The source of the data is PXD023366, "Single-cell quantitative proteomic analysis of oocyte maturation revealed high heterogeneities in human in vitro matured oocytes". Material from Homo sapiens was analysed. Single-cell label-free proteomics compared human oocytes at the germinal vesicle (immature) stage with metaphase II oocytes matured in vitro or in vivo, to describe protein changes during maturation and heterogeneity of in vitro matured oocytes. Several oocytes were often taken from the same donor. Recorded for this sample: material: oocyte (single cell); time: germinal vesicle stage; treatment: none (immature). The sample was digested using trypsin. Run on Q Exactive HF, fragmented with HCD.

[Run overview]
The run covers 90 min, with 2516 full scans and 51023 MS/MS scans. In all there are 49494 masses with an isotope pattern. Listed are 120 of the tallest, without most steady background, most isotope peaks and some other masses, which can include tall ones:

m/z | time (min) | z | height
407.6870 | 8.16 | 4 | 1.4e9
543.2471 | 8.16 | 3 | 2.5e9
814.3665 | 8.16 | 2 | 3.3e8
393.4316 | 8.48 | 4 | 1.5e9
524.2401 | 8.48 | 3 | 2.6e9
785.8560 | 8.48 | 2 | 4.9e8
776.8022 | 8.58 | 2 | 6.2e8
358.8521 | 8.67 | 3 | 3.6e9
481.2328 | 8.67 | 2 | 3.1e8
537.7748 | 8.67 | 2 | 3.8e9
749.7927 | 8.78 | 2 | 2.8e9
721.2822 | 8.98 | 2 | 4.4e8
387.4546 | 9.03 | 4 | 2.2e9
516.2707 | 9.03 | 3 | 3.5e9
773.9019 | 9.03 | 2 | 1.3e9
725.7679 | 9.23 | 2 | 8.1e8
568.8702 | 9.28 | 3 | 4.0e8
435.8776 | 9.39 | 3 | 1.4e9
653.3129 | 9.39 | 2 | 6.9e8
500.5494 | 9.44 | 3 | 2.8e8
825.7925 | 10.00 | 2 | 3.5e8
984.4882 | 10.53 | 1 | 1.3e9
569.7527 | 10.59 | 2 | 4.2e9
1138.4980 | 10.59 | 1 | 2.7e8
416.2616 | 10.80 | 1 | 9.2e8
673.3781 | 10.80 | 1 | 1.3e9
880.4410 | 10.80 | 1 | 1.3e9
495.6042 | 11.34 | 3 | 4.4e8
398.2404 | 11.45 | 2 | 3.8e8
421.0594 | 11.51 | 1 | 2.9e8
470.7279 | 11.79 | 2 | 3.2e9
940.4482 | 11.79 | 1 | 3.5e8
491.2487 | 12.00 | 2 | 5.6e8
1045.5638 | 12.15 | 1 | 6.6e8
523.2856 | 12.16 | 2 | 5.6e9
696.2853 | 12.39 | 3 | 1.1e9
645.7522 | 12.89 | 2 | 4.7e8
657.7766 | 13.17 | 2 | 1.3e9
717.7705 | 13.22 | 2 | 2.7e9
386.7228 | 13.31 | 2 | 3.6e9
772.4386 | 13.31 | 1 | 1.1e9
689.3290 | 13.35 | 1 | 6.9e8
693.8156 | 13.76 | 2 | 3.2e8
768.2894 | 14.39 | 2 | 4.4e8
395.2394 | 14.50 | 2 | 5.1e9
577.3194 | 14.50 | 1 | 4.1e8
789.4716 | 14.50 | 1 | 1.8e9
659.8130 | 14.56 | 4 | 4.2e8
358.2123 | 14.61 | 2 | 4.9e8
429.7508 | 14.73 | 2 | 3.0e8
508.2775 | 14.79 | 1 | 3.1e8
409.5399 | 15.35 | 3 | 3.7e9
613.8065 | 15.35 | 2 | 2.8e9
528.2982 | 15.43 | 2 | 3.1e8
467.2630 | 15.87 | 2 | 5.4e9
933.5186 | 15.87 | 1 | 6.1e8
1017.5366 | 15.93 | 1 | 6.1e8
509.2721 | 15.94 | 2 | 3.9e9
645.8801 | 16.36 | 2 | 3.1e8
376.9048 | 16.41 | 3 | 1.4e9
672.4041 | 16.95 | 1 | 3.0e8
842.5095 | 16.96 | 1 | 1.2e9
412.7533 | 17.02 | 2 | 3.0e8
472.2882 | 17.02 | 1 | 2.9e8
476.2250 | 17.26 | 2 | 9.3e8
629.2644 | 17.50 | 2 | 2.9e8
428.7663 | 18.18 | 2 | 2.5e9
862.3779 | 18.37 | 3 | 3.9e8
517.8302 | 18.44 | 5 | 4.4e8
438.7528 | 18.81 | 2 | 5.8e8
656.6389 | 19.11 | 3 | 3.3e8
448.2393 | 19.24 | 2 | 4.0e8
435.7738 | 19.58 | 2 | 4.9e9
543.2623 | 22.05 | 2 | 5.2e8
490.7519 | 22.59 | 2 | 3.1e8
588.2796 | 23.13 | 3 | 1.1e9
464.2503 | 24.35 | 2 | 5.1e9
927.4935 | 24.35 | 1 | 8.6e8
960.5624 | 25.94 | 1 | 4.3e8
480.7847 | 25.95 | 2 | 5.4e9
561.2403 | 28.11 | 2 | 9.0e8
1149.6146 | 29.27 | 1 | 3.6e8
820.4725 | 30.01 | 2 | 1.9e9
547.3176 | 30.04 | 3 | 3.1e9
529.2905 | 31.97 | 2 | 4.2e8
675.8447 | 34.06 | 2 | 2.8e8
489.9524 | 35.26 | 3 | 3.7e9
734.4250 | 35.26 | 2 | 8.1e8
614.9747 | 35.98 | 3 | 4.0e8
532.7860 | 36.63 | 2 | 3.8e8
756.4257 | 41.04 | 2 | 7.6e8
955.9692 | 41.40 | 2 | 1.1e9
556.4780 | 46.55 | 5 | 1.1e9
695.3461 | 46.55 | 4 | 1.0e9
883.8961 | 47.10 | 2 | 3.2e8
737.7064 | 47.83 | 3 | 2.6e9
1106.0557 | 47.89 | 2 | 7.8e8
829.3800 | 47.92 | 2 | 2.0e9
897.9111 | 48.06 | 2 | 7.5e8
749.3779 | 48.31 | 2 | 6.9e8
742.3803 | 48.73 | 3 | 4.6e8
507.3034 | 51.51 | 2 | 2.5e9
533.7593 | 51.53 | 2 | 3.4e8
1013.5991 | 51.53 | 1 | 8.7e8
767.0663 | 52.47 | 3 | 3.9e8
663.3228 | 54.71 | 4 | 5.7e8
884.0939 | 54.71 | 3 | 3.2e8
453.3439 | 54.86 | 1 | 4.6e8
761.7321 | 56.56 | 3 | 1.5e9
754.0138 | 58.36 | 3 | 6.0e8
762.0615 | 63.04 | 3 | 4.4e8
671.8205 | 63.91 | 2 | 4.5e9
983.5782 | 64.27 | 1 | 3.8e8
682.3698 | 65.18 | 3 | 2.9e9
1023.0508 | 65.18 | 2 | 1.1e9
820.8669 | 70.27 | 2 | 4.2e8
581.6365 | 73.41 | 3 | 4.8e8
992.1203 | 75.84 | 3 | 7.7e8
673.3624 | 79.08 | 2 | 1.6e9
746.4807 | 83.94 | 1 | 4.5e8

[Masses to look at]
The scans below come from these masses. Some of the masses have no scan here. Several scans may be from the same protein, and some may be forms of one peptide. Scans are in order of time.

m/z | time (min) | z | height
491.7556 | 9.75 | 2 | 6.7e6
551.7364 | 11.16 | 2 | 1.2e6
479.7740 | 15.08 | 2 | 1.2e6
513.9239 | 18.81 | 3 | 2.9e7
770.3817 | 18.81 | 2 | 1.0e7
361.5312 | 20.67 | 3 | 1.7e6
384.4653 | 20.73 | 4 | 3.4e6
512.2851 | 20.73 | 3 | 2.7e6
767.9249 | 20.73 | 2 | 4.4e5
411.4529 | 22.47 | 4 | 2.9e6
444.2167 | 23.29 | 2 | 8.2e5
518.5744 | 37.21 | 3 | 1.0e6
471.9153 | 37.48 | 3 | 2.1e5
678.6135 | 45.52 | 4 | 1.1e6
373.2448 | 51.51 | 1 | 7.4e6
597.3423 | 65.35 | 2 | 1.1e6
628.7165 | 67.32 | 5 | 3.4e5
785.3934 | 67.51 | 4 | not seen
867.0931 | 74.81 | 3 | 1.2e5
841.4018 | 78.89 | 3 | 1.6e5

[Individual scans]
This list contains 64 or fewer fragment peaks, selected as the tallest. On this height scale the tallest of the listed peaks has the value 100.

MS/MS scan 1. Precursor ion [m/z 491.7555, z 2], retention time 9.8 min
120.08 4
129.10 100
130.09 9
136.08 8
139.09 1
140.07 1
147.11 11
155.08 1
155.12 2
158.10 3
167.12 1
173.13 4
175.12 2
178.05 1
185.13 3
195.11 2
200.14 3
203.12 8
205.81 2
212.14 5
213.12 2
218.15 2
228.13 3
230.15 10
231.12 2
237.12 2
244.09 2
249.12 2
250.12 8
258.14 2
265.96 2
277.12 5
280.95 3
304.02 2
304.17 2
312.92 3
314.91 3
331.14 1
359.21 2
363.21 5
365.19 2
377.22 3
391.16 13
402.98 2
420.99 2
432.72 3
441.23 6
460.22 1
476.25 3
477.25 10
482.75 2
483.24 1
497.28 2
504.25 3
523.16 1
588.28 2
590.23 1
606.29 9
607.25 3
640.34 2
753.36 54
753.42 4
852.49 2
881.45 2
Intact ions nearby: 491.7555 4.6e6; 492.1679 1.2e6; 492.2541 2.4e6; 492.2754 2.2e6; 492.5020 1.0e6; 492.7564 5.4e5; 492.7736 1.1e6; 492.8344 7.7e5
Best match: TKFENLCK (confidence 0.99)
Source protein: Heat shock protein HSP 90-alpha (HSP90AA1, P07900) (or a close relative)
Assigned peaks: 120.08 = Imm-F, 129.10 = y1-H2O+, 130.09 = y1-NH3+, 147.11 = y1+, 200.14 = internal NL-CO, 212.14 = b2-H2O+, 213.12 = b2-NH3+, 228.13 = internal NL, 230.15 = b2+, 244.09 = internal EN, 249.12 = internal FE-CO, 250.12 = y2+, 277.12 = internal FE, 331.14 = internal NLC, 359.21 = b3-H2O+, 363.21 = y3+, 377.22 = b3+, 391.16 = internal FEN, 432.72 = y7-NH3++, 441.23 = y7++, 460.22 = y4-NH3+, 477.25 = y4+, 482.75 = p-H2O++, 483.24 = p-NH3++, 504.25 = internal FENL, 588.28 = y5-H2O+, 606.29 = y5+, 753.36 = y6+, 881.45 = y7+

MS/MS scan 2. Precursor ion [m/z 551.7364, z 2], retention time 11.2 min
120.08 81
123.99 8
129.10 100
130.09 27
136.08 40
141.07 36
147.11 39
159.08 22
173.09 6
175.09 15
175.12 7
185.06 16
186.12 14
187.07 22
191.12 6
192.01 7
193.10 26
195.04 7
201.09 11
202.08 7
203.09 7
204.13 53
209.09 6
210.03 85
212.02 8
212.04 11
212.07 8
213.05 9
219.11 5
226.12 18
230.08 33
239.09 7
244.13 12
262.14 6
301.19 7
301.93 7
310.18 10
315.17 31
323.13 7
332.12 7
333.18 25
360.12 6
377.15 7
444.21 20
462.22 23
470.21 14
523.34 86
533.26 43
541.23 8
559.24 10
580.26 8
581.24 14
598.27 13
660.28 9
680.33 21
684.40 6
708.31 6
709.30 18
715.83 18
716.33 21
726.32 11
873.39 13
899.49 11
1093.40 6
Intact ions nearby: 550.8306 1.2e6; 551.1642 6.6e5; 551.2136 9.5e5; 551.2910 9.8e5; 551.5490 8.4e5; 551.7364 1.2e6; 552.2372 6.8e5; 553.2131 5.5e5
Best match: DNFQQC[Carbamidomethyl]YK (confidence 0.99)
Source protein: Caprin-2 (CAPRIN2, Q6IMN6)
Assigned peaks: 120.08 = Imm-F, 129.10 = y1-H2O+, 130.09 = y1-NH3+, 136.08 = Imm-Y, 147.11 = y1+, 202.08 = a2+, 212.07 = b2-H2O+, 213.05 = b2-NH3+, 230.08 = b2+, 310.18 = y2+, 360.12 = b3-NH3+, 377.15 = b3+, 470.21 = y3+, 580.26 = y4-H2O+, 581.24 = y4-NH3+, 598.27 = y4+, 709.30 = y5-NH3+, 726.32 = y5+, 873.39 = y6+

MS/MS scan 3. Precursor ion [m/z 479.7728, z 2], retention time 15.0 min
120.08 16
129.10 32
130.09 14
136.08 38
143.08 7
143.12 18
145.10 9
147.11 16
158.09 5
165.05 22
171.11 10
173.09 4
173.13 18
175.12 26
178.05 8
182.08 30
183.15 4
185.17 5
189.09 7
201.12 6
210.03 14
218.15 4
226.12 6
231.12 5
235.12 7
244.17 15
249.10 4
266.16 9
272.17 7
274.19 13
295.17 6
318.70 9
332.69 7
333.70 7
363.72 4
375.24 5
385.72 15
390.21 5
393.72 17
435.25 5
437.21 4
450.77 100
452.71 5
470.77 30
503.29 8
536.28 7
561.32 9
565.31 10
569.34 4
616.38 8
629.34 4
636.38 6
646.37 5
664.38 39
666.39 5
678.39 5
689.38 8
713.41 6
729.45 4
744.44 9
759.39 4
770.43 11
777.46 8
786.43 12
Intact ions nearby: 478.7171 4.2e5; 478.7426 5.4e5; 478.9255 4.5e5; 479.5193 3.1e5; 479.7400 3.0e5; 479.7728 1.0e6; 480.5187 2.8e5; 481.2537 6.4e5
Best match: KHGLEVIY (confidence 0.95)
Source protein: Heat shock protein HSP 90-alpha (HSP90AA1, P07900) (or a close relative)
Assigned peaks: 136.08 = Imm-Y, 182.08 = y1+, 266.16 = b2+, 295.17 = y2+, 332.69 = b6++, 437.21 = internal HGLE, 470.77 = p-H2O++, 565.31 = b5+, 636.38 = a6+, 646.37 = b6-H2O+, 664.38 = b6+, 777.46 = b7+

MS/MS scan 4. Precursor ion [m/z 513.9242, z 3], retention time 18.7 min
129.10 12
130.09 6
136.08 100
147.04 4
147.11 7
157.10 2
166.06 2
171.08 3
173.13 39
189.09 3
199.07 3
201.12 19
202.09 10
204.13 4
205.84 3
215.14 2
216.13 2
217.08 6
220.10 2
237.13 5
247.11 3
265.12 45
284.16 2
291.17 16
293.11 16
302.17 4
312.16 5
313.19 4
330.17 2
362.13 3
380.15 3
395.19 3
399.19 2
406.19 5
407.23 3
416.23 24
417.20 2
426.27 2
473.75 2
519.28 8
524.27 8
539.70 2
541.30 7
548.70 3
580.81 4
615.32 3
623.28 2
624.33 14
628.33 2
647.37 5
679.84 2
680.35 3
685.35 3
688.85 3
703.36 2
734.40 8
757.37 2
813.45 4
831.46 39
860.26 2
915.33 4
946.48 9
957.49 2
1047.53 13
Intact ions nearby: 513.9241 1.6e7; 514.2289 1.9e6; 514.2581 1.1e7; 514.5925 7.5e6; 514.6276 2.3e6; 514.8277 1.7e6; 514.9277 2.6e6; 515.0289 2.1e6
Best match: YESLTDPSKLDSGK (confidence 0.99)
Source protein: Heat shock protein HSP 90-alpha (HSP90AA1, P07900) (or a close relative)
Assigned peaks: 129.10 = y1-H2O+, 130.09 = y1-NH3+, 136.08 = Imm-Y, 147.11 = y1+, 173.13 = internal SL-CO, 189.09 = internal ES-CO, 199.07 = internal ES-H2O, 201.12 = internal SL, 204.13 = y2+, 215.14 = internal LT, 216.13 = internal SK, 217.08 = internal ES, 265.12 = a2+, 284.16 = internal SLT-H2O, 291.17 = y3+, 293.11 = b2+, 302.17 = internal SLT, 312.16 = internal ESL-H2O, 313.19 = internal PSK, 330.17 = internal ESL, 362.13 = b3-H2O+, 380.15 = b3+, 406.19 = y4+, 407.23 = y8-H2O++, 416.23 = y8++, 417.20 = internal SLTD, 426.27 = internal PSKL, 473.75 = y9++, 519.28 = y5+, 524.27 = y10++, 541.30 = internal PSKLD, 580.81 = y11++, 615.32 = y12-H2O++, 624.33 = y12++, 628.33 = internal PSKLDS, 647.37 = y6+, 679.84 = y13-H2O++, 680.35 = y13-H2O++ M+1, 688.85 = y13++, 734.40 = y7+, 813.45 = y8-H2O+, 831.46 = y8+, 946.48 = y9+, 1047.53 = y10+

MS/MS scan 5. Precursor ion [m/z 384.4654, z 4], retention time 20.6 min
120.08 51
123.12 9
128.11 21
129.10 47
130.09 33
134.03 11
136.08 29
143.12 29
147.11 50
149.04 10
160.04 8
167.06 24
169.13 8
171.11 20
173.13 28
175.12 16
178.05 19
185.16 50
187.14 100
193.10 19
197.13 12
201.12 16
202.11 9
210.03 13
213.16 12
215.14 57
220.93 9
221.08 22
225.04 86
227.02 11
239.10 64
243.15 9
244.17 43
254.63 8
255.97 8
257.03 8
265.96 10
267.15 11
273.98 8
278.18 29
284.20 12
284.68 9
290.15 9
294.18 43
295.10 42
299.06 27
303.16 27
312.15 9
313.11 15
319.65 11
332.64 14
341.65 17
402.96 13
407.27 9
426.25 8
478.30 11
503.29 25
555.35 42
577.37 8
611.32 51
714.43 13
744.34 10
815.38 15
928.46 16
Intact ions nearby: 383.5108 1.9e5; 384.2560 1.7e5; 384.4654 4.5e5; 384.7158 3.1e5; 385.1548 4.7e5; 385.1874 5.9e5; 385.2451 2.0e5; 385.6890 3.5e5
Best match: VTLSEGPHHVALFK (confidence 0.99)
Source protein: Dynamin-like GTPase OPA1, mitochondrial (OPA1, O60313)
Assigned peaks: 120.08 = Imm-F, 129.10 = y1-H2O+, 130.09 = y1-NH3+, 147.11 = y1+, 173.13 = a2+, 201.12 = b2+, 284.20 = internal VAL, 294.18 = y2+, 407.27 = y3+, 426.25 = y7++, 478.30 = y4+, 503.29 = y9++, 577.37 = y5+, 611.32 = y11++, 714.43 = y6+

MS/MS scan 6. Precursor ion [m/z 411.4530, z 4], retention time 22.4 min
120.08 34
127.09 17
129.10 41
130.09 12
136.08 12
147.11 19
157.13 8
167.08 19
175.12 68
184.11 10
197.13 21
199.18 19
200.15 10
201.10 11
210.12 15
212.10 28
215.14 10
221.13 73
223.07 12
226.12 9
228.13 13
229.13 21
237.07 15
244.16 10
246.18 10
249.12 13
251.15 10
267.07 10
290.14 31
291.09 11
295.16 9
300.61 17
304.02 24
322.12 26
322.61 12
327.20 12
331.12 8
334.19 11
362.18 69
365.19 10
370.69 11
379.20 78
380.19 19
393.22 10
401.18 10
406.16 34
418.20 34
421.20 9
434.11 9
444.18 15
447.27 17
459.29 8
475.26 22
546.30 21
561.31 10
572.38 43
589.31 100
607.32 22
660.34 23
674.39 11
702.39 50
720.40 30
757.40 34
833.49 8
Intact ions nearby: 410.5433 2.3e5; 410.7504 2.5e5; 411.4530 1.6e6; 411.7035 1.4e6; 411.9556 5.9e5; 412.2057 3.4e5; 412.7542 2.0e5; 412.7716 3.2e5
Best match: not identified

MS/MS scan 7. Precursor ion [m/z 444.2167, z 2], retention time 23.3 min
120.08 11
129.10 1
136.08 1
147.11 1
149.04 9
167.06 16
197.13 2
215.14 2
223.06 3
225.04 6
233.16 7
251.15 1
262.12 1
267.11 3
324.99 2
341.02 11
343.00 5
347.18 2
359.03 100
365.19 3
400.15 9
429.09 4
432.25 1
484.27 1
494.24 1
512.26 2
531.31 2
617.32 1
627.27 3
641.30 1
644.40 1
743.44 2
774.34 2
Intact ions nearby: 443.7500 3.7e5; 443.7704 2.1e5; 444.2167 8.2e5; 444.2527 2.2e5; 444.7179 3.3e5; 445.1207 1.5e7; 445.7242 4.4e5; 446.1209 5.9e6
Best match: LFNIHED (confidence 0.90)
Source protein: Apoptosis-inducing factor 1, mitochondrial (AIFM1, O95831)
Assigned peaks: 120.08 = Imm-F, 233.16 = a2+, 400.15 = y3+, 627.27 = y5+, 774.34 = y6+

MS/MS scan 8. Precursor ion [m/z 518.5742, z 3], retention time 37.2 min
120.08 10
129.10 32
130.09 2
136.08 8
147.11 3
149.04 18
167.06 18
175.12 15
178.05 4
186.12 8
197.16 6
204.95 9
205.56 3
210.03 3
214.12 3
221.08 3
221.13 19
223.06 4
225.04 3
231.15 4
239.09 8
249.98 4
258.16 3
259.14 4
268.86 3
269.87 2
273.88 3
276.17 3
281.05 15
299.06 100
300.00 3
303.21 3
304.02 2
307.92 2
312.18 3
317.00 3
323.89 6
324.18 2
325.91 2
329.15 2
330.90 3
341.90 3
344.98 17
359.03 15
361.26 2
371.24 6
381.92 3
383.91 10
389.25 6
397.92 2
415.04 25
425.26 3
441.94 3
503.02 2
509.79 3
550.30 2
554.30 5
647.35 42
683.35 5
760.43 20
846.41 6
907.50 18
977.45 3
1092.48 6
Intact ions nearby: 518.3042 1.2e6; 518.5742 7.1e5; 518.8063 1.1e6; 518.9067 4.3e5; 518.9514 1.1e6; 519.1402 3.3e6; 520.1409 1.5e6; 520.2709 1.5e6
Best match: TFNVDMYEEIHR (confidence 0.90)
Source protein: COP9 signalosome complex subunit 1 (GPS1, Q13098)
Assigned peaks: 120.08 = Imm-F, 136.08 = Imm-Y, 175.12 = y1+, 221.13 = a2+, 312.18 = y2+, 425.26 = y3+, 554.30 = y4+, 683.35 = y5+, 846.41 = y6+, 977.45 = y7+, 1092.48 = y8+
Another precursor seems to contribute: KFLPLFDR [z=2] - 276.17 = b2+, 389.25 = b3+, 550.30 = y4+, 647.35 = y5+, 760.43 = y6+, 907.50 = y7+

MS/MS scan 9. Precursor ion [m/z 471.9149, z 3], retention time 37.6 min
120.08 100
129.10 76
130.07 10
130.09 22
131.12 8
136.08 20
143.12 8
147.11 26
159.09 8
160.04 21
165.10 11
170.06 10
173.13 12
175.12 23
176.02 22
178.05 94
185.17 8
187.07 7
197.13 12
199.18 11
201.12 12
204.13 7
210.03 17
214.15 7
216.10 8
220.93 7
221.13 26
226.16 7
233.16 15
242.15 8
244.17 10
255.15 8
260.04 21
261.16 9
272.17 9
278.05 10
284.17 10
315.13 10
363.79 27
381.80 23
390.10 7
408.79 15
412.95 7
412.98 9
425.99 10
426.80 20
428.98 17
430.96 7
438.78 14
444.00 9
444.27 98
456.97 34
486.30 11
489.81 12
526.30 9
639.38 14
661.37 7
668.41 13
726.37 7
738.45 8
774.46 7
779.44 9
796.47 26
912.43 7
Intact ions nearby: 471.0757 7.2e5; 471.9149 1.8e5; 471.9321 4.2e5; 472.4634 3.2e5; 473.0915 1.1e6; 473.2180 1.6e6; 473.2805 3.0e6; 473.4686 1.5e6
Best match: LQFIADHCPTLR (confidence 0.55)
Source protein: COP9 signalosome complex subunit 1 (GPS1, Q13098), if the peptide is right
Assigned peaks: 120.08 = Imm-F, 175.12 = y1+, 214.15 = a2+, 242.15 = b2+, 486.30 = y4+, 726.37 = y6+, 912.43 = y8+

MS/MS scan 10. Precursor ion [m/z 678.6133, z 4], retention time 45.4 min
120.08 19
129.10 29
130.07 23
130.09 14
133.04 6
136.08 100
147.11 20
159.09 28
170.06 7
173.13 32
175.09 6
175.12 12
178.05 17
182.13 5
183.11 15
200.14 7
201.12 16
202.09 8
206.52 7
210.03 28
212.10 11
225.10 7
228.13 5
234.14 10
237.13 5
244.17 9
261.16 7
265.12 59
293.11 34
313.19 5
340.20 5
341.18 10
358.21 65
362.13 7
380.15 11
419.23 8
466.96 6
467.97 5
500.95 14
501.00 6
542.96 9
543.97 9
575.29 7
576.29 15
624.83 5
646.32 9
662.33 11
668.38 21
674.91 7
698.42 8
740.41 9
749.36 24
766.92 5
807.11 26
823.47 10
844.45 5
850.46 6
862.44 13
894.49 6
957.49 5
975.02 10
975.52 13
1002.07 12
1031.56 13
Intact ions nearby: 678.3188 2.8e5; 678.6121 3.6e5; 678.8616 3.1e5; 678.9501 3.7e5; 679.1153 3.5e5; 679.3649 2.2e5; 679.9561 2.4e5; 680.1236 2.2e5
Compared with scan 4, this peptide measures about 1171.67 Da heavier. Recurring here: that scan's b2+, b3+ and y1+. Shifted by that mass, divided by the ion's charge: scan 4's y8++ to 1002.07 (y18++ here).
Best match: YESLTDPSKLDSGKELHINLIPNK (confidence 0.90)
Source protein: Heat shock protein HSP 90-alpha (HSP90AA1, P07900) (or a close relative)
Assigned peaks: 129.10 = y1-H2O+, 130.09 = y1-NH3+, 136.08 = Imm-Y, 147.11 = y1+, 173.13 = internal SL-CO, 183.11 = internal SL-H2O, 200.14 = internal IN-CO, 201.12 = internal SL, 212.10 = internal PN, 228.13 = internal IN, 261.16 = y2+, 265.12 = a2+, 293.11 = b2+, 313.19 = internal PSK, 340.20 = y3-H2O+, 341.18 = y3-NH3+, 358.21 = y3+, 362.13 = b3-H2O+, 380.15 = b3+, 668.38 = y18+++, 698.42 = y6+, 740.41 = y20+++, 807.11 = y22+++, 1002.07 = y18++

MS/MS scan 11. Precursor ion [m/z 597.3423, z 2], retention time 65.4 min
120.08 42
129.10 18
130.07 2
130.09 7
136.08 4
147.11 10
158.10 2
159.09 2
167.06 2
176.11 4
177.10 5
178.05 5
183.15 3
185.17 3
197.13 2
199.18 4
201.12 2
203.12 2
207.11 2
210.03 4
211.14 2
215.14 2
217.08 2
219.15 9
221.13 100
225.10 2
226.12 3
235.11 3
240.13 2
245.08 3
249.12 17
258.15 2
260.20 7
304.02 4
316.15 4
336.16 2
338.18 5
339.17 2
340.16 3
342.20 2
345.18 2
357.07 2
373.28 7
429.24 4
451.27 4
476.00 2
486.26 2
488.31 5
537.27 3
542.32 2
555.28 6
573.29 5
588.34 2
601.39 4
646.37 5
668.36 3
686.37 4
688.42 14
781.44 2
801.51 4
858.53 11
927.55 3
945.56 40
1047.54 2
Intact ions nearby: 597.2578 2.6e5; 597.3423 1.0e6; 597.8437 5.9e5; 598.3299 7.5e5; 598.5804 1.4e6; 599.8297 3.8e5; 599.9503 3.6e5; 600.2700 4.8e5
Best match: TFSGLSLDLLK (confidence 0.99)
Source protein: Caprin-2 (CAPRIN2, Q6IMN6)
Assigned peaks: 120.08 = Imm-F, 129.10 = y1-H2O+, 130.09 = y1-NH3+, 147.11 = y1+, 201.12 = internal LS, 207.11 = internal FS-CO, 221.13 = a2+, 235.11 = internal FS, 240.13 = internal SGL-H2O, 249.12 = b2+, 258.15 = internal SGL, 260.20 = y2+, 316.15 = internal SLD, 336.16 = b3+, 342.20 = internal LDL, 345.18 = internal SGLS, 373.28 = y3+, 429.24 = internal LSLD, 488.31 = y4+, 588.34 = p-H2O++, 601.39 = y5+, 688.42 = y6+, 801.51 = y7+, 858.53 = y8+, 927.55 = y9-H2O+, 945.56 = y9+

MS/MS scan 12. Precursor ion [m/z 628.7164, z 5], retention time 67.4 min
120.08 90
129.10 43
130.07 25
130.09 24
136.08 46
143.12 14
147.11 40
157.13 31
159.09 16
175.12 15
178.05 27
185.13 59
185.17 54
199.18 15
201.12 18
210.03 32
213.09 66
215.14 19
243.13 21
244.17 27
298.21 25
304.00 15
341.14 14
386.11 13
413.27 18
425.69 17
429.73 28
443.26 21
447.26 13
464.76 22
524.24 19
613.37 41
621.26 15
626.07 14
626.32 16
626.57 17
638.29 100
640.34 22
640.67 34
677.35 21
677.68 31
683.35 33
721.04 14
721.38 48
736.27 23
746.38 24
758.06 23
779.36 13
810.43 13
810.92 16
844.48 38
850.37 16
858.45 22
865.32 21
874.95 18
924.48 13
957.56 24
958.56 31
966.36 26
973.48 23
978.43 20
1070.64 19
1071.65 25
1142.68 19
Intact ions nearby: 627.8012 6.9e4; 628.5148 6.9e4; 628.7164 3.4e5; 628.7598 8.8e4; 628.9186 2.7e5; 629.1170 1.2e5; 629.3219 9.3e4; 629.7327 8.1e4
Best match: SGEHLNPDQLEAVEKYEEVLHNLEFAK isolated at M+1 (confidence 0.99)
Source protein: Caprin-2 (CAPRIN2, Q6IMN6)
Assigned peaks: 120.08 = Imm-F, 129.10 = y1-H2O+, 130.09 = y1-NH3+, 136.08 = Imm-Y, 147.11 = y1+, 201.12 = y2-NH3+, 341.14 = internal PDQ, 425.69 = b8++, 429.73 = y7++, 524.24 = b5+, 621.26 = b6-NH3+, 638.29 = b6+, 640.34 = y16+++, 640.67 = y16+++ M+1, 683.35 = y17+++, 721.04 = y18+++, 721.38 = y6+, 746.38 = y12++, 810.43 = y13++, 810.92 = y13++ M+1, 850.37 = b8+, 858.45 = y7+, 874.95 = y14++, 924.48 = y15++, 978.43 = b9+

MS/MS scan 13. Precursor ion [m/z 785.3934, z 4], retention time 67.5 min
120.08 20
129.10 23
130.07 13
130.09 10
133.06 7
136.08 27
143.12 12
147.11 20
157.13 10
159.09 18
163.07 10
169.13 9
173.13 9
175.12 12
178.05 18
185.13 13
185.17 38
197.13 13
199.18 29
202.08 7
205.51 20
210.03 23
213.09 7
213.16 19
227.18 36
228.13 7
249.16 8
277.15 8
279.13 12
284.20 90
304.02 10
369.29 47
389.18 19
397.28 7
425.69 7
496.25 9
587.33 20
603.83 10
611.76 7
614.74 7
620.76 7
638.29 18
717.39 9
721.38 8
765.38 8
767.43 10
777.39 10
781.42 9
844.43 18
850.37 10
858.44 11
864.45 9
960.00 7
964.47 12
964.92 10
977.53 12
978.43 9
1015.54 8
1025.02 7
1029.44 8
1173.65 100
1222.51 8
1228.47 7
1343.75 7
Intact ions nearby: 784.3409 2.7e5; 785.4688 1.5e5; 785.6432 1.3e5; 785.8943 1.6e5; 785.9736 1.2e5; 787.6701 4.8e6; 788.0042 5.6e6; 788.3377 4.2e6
Best match: SGEHLNPDQLEAVEKYEEVLHNLEFAK (confidence 0.90)
Source protein: Caprin-2 (CAPRIN2, Q6IMN6)
Assigned peaks: 120.08 = Imm-F, 129.10 = y1-H2O+, 130.09 = y1-NH3+, 136.08 = Imm-Y, 147.11 = y1+, 425.69 = b8++, 638.29 = b6+, 721.38 = y6+, 850.37 = b8+, 858.44 = y7+, 960.00 = y16++, 978.43 = b9+
Another precursor seems to contribute: ILGIPVIVTEQYPK [z=2] - 227.18 = b2+, 284.20 = b3+, 397.28 = b4+, 765.38 = y6+, 864.45 = y7+, 977.53 = y8+, 1173.65 = y10+, 1343.75 = y12+

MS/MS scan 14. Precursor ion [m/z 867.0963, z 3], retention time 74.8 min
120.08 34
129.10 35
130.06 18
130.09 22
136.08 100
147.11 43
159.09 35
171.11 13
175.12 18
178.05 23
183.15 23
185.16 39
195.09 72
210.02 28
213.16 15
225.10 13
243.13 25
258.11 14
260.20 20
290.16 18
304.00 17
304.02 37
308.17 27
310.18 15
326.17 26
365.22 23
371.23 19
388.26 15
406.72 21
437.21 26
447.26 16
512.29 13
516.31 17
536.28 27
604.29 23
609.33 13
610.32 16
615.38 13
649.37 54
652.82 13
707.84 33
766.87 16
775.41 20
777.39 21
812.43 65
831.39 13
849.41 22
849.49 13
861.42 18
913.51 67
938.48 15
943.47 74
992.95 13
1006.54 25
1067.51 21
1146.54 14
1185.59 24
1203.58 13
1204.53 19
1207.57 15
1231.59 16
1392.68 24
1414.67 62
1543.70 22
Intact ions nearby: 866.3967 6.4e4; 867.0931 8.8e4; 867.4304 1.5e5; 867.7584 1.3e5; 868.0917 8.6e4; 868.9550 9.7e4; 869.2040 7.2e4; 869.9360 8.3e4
Best match: HGLEVIYMIEPIDEYC[Carbamidomethyl]VQQLK and a sodium ion in place of a proton (+21.982 Da), position not fixed by the fragments (confidence 0.90)
Source protein: Heat shock protein HSP 90-alpha (HSP90AA1, P07900)
Assigned peaks: 129.10 = y1-H2O+, 130.09 = y1-NH3+, 136.08 = Imm-Y, 147.11 = y1+, 171.11 = internal GL, 185.16 = internal VI-CO, 195.09 = b2+, 213.16 = internal VI, 243.13 = internal LE, 260.20 = y2+, 290.16 = b3-H2O+, 308.17 = b3+, 326.17 = internal PID, 371.23 = y3-NH3+, 388.26 = y3+, 406.72 = b7++, 437.21 = b4+, 516.31 = y4+, 536.28 = b5+, 604.29 = b10++, 615.38 = y5+, 649.37 = b6+, 652.82 = b11++, 766.87 = b13++, 775.41 = y6+, 812.43 = b7+, 831.39 = b14++, 861.42 = p-NH3+++, 938.48 = y7+, 943.47 = b8+, 992.95 = b16++, 1067.51 = y8+, 1146.54 = y18++, 1207.57 = b10+, 1231.59 = y20++, 1392.68 = y11+, 1543.70 = y12+

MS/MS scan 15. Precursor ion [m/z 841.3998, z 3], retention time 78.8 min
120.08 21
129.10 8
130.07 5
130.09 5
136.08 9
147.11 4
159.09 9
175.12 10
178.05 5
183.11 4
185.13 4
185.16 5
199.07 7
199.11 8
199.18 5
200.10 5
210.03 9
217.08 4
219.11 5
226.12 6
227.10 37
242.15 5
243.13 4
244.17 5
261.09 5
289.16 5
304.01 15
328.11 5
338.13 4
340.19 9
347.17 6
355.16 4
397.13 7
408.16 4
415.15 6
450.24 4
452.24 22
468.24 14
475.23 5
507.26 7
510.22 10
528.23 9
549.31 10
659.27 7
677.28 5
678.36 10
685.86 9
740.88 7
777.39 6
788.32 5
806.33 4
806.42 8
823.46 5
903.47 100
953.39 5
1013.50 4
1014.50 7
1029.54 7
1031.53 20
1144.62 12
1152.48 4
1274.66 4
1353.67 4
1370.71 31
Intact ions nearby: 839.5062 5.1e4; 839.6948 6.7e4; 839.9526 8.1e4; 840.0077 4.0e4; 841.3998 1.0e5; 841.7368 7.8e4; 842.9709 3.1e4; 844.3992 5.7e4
Best match: ESESLMEFAQPEIQPQEFLNR (confidence 0.99)
Source protein: Caprin-2 (CAPRIN2, Q6IMN6)
Assigned peaks: 120.08 = Imm-F, 175.12 = y1+, 199.07 = b2-H2O+, 199.11 = internal PE-CO, 200.10 = internal AQ, 217.08 = b2+, 219.11 = internal FA, 226.12 = internal QP, 227.10 = internal PE, 242.15 = internal IQ, 243.13 = internal EI, 261.09 = internal ME, 289.16 = y2+, 328.11 = b3-H2O+, 340.19 = internal PEI, 347.17 = internal FAQ, 355.16 = internal QPE, 408.16 = internal MEF, 415.15 = b4-H2O+, 452.24 = y7++, 468.24 = internal QPEI, 507.26 = y8-H2O++, 528.23 = b5-H2O+, 549.31 = y4+, 659.27 = b6-H2O+, 677.28 = b6+, 678.36 = y5+, 685.86 = y11++, 740.88 = y12-H2O++, 788.32 = b7-H2O+, 806.33 = b7+, 806.42 = y6+, 903.47 = y7+, 953.39 = b8+, 1014.50 = y8-NH3+, 1031.53 = y8+, 1144.62 = y9+, 1152.48 = b10+, 1353.67 = y11-NH3+, 1370.71 = y11+

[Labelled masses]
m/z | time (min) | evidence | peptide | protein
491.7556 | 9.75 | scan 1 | TKFENLCK | HSP90AA1 (or a close relative)
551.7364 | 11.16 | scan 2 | DNFQQC[Carbamidomethyl]YK | CAPRIN2
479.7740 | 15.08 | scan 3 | KHGLEVIY | HSP90AA1 (or a close relative)
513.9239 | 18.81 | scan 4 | YESLTDPSKLDSGK | HSP90AA1 (or a close relative)
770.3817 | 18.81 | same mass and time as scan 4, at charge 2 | YESLTDPSKLDSGK | HSP90AA1 (or a close relative)
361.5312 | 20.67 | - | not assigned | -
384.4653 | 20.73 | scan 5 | VTLSEGPHHVALFK | OPA1
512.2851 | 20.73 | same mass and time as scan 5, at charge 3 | VTLSEGPHHVALFK | OPA1
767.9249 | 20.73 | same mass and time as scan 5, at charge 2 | VTLSEGPHHVALFK | OPA1
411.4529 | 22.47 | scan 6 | not assigned | -
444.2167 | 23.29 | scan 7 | LFNIHED | AIFM1
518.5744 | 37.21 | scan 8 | TFNVDMYEEIHR | GPS1
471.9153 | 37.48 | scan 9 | LQFIADHCPTLR (uncertain) | GPS1, if the peptide is right
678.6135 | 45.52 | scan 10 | YESLTDPSKLDSGKELHINLIPNK | HSP90AA1 (or a close relative)
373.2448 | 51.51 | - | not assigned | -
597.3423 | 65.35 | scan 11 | TFSGLSLDLLK | CAPRIN2
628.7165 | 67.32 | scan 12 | SGEHLNPDQLEAVEKYEEVLHNLEFAK isolated at M+1 | CAPRIN2
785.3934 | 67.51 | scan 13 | SGEHLNPDQLEAVEKYEEVLHNLEFAK | CAPRIN2
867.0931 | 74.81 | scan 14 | HGLEVIYMIEPIDEYC[Carbamidomethyl]VQQLK with a sodium ion in place of a proton (+21.982 Da); the site is not settled | HSP90AA1
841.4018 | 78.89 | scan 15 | ESESLMEFAQPEIQPQEFLNR | CAPRIN2

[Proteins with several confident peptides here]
- Scans 1, 3, 4, 10 and 14: 5 peptides of Heat shock protein HSP 90-alpha (HSP90AA1, P07900). These scans cover residues 61-84, 513-534 and 566-573 of its 732 residues. 4 of the peptides could also come from a close relative.
- Scans 2, 11, 12, 13 and 15: 4 peptides of Caprin-2 (CAPRIN2, Q6IMN6). These scans cover residues 152-178, 183-193, 352-372 and 918-925 of its 1127 residues.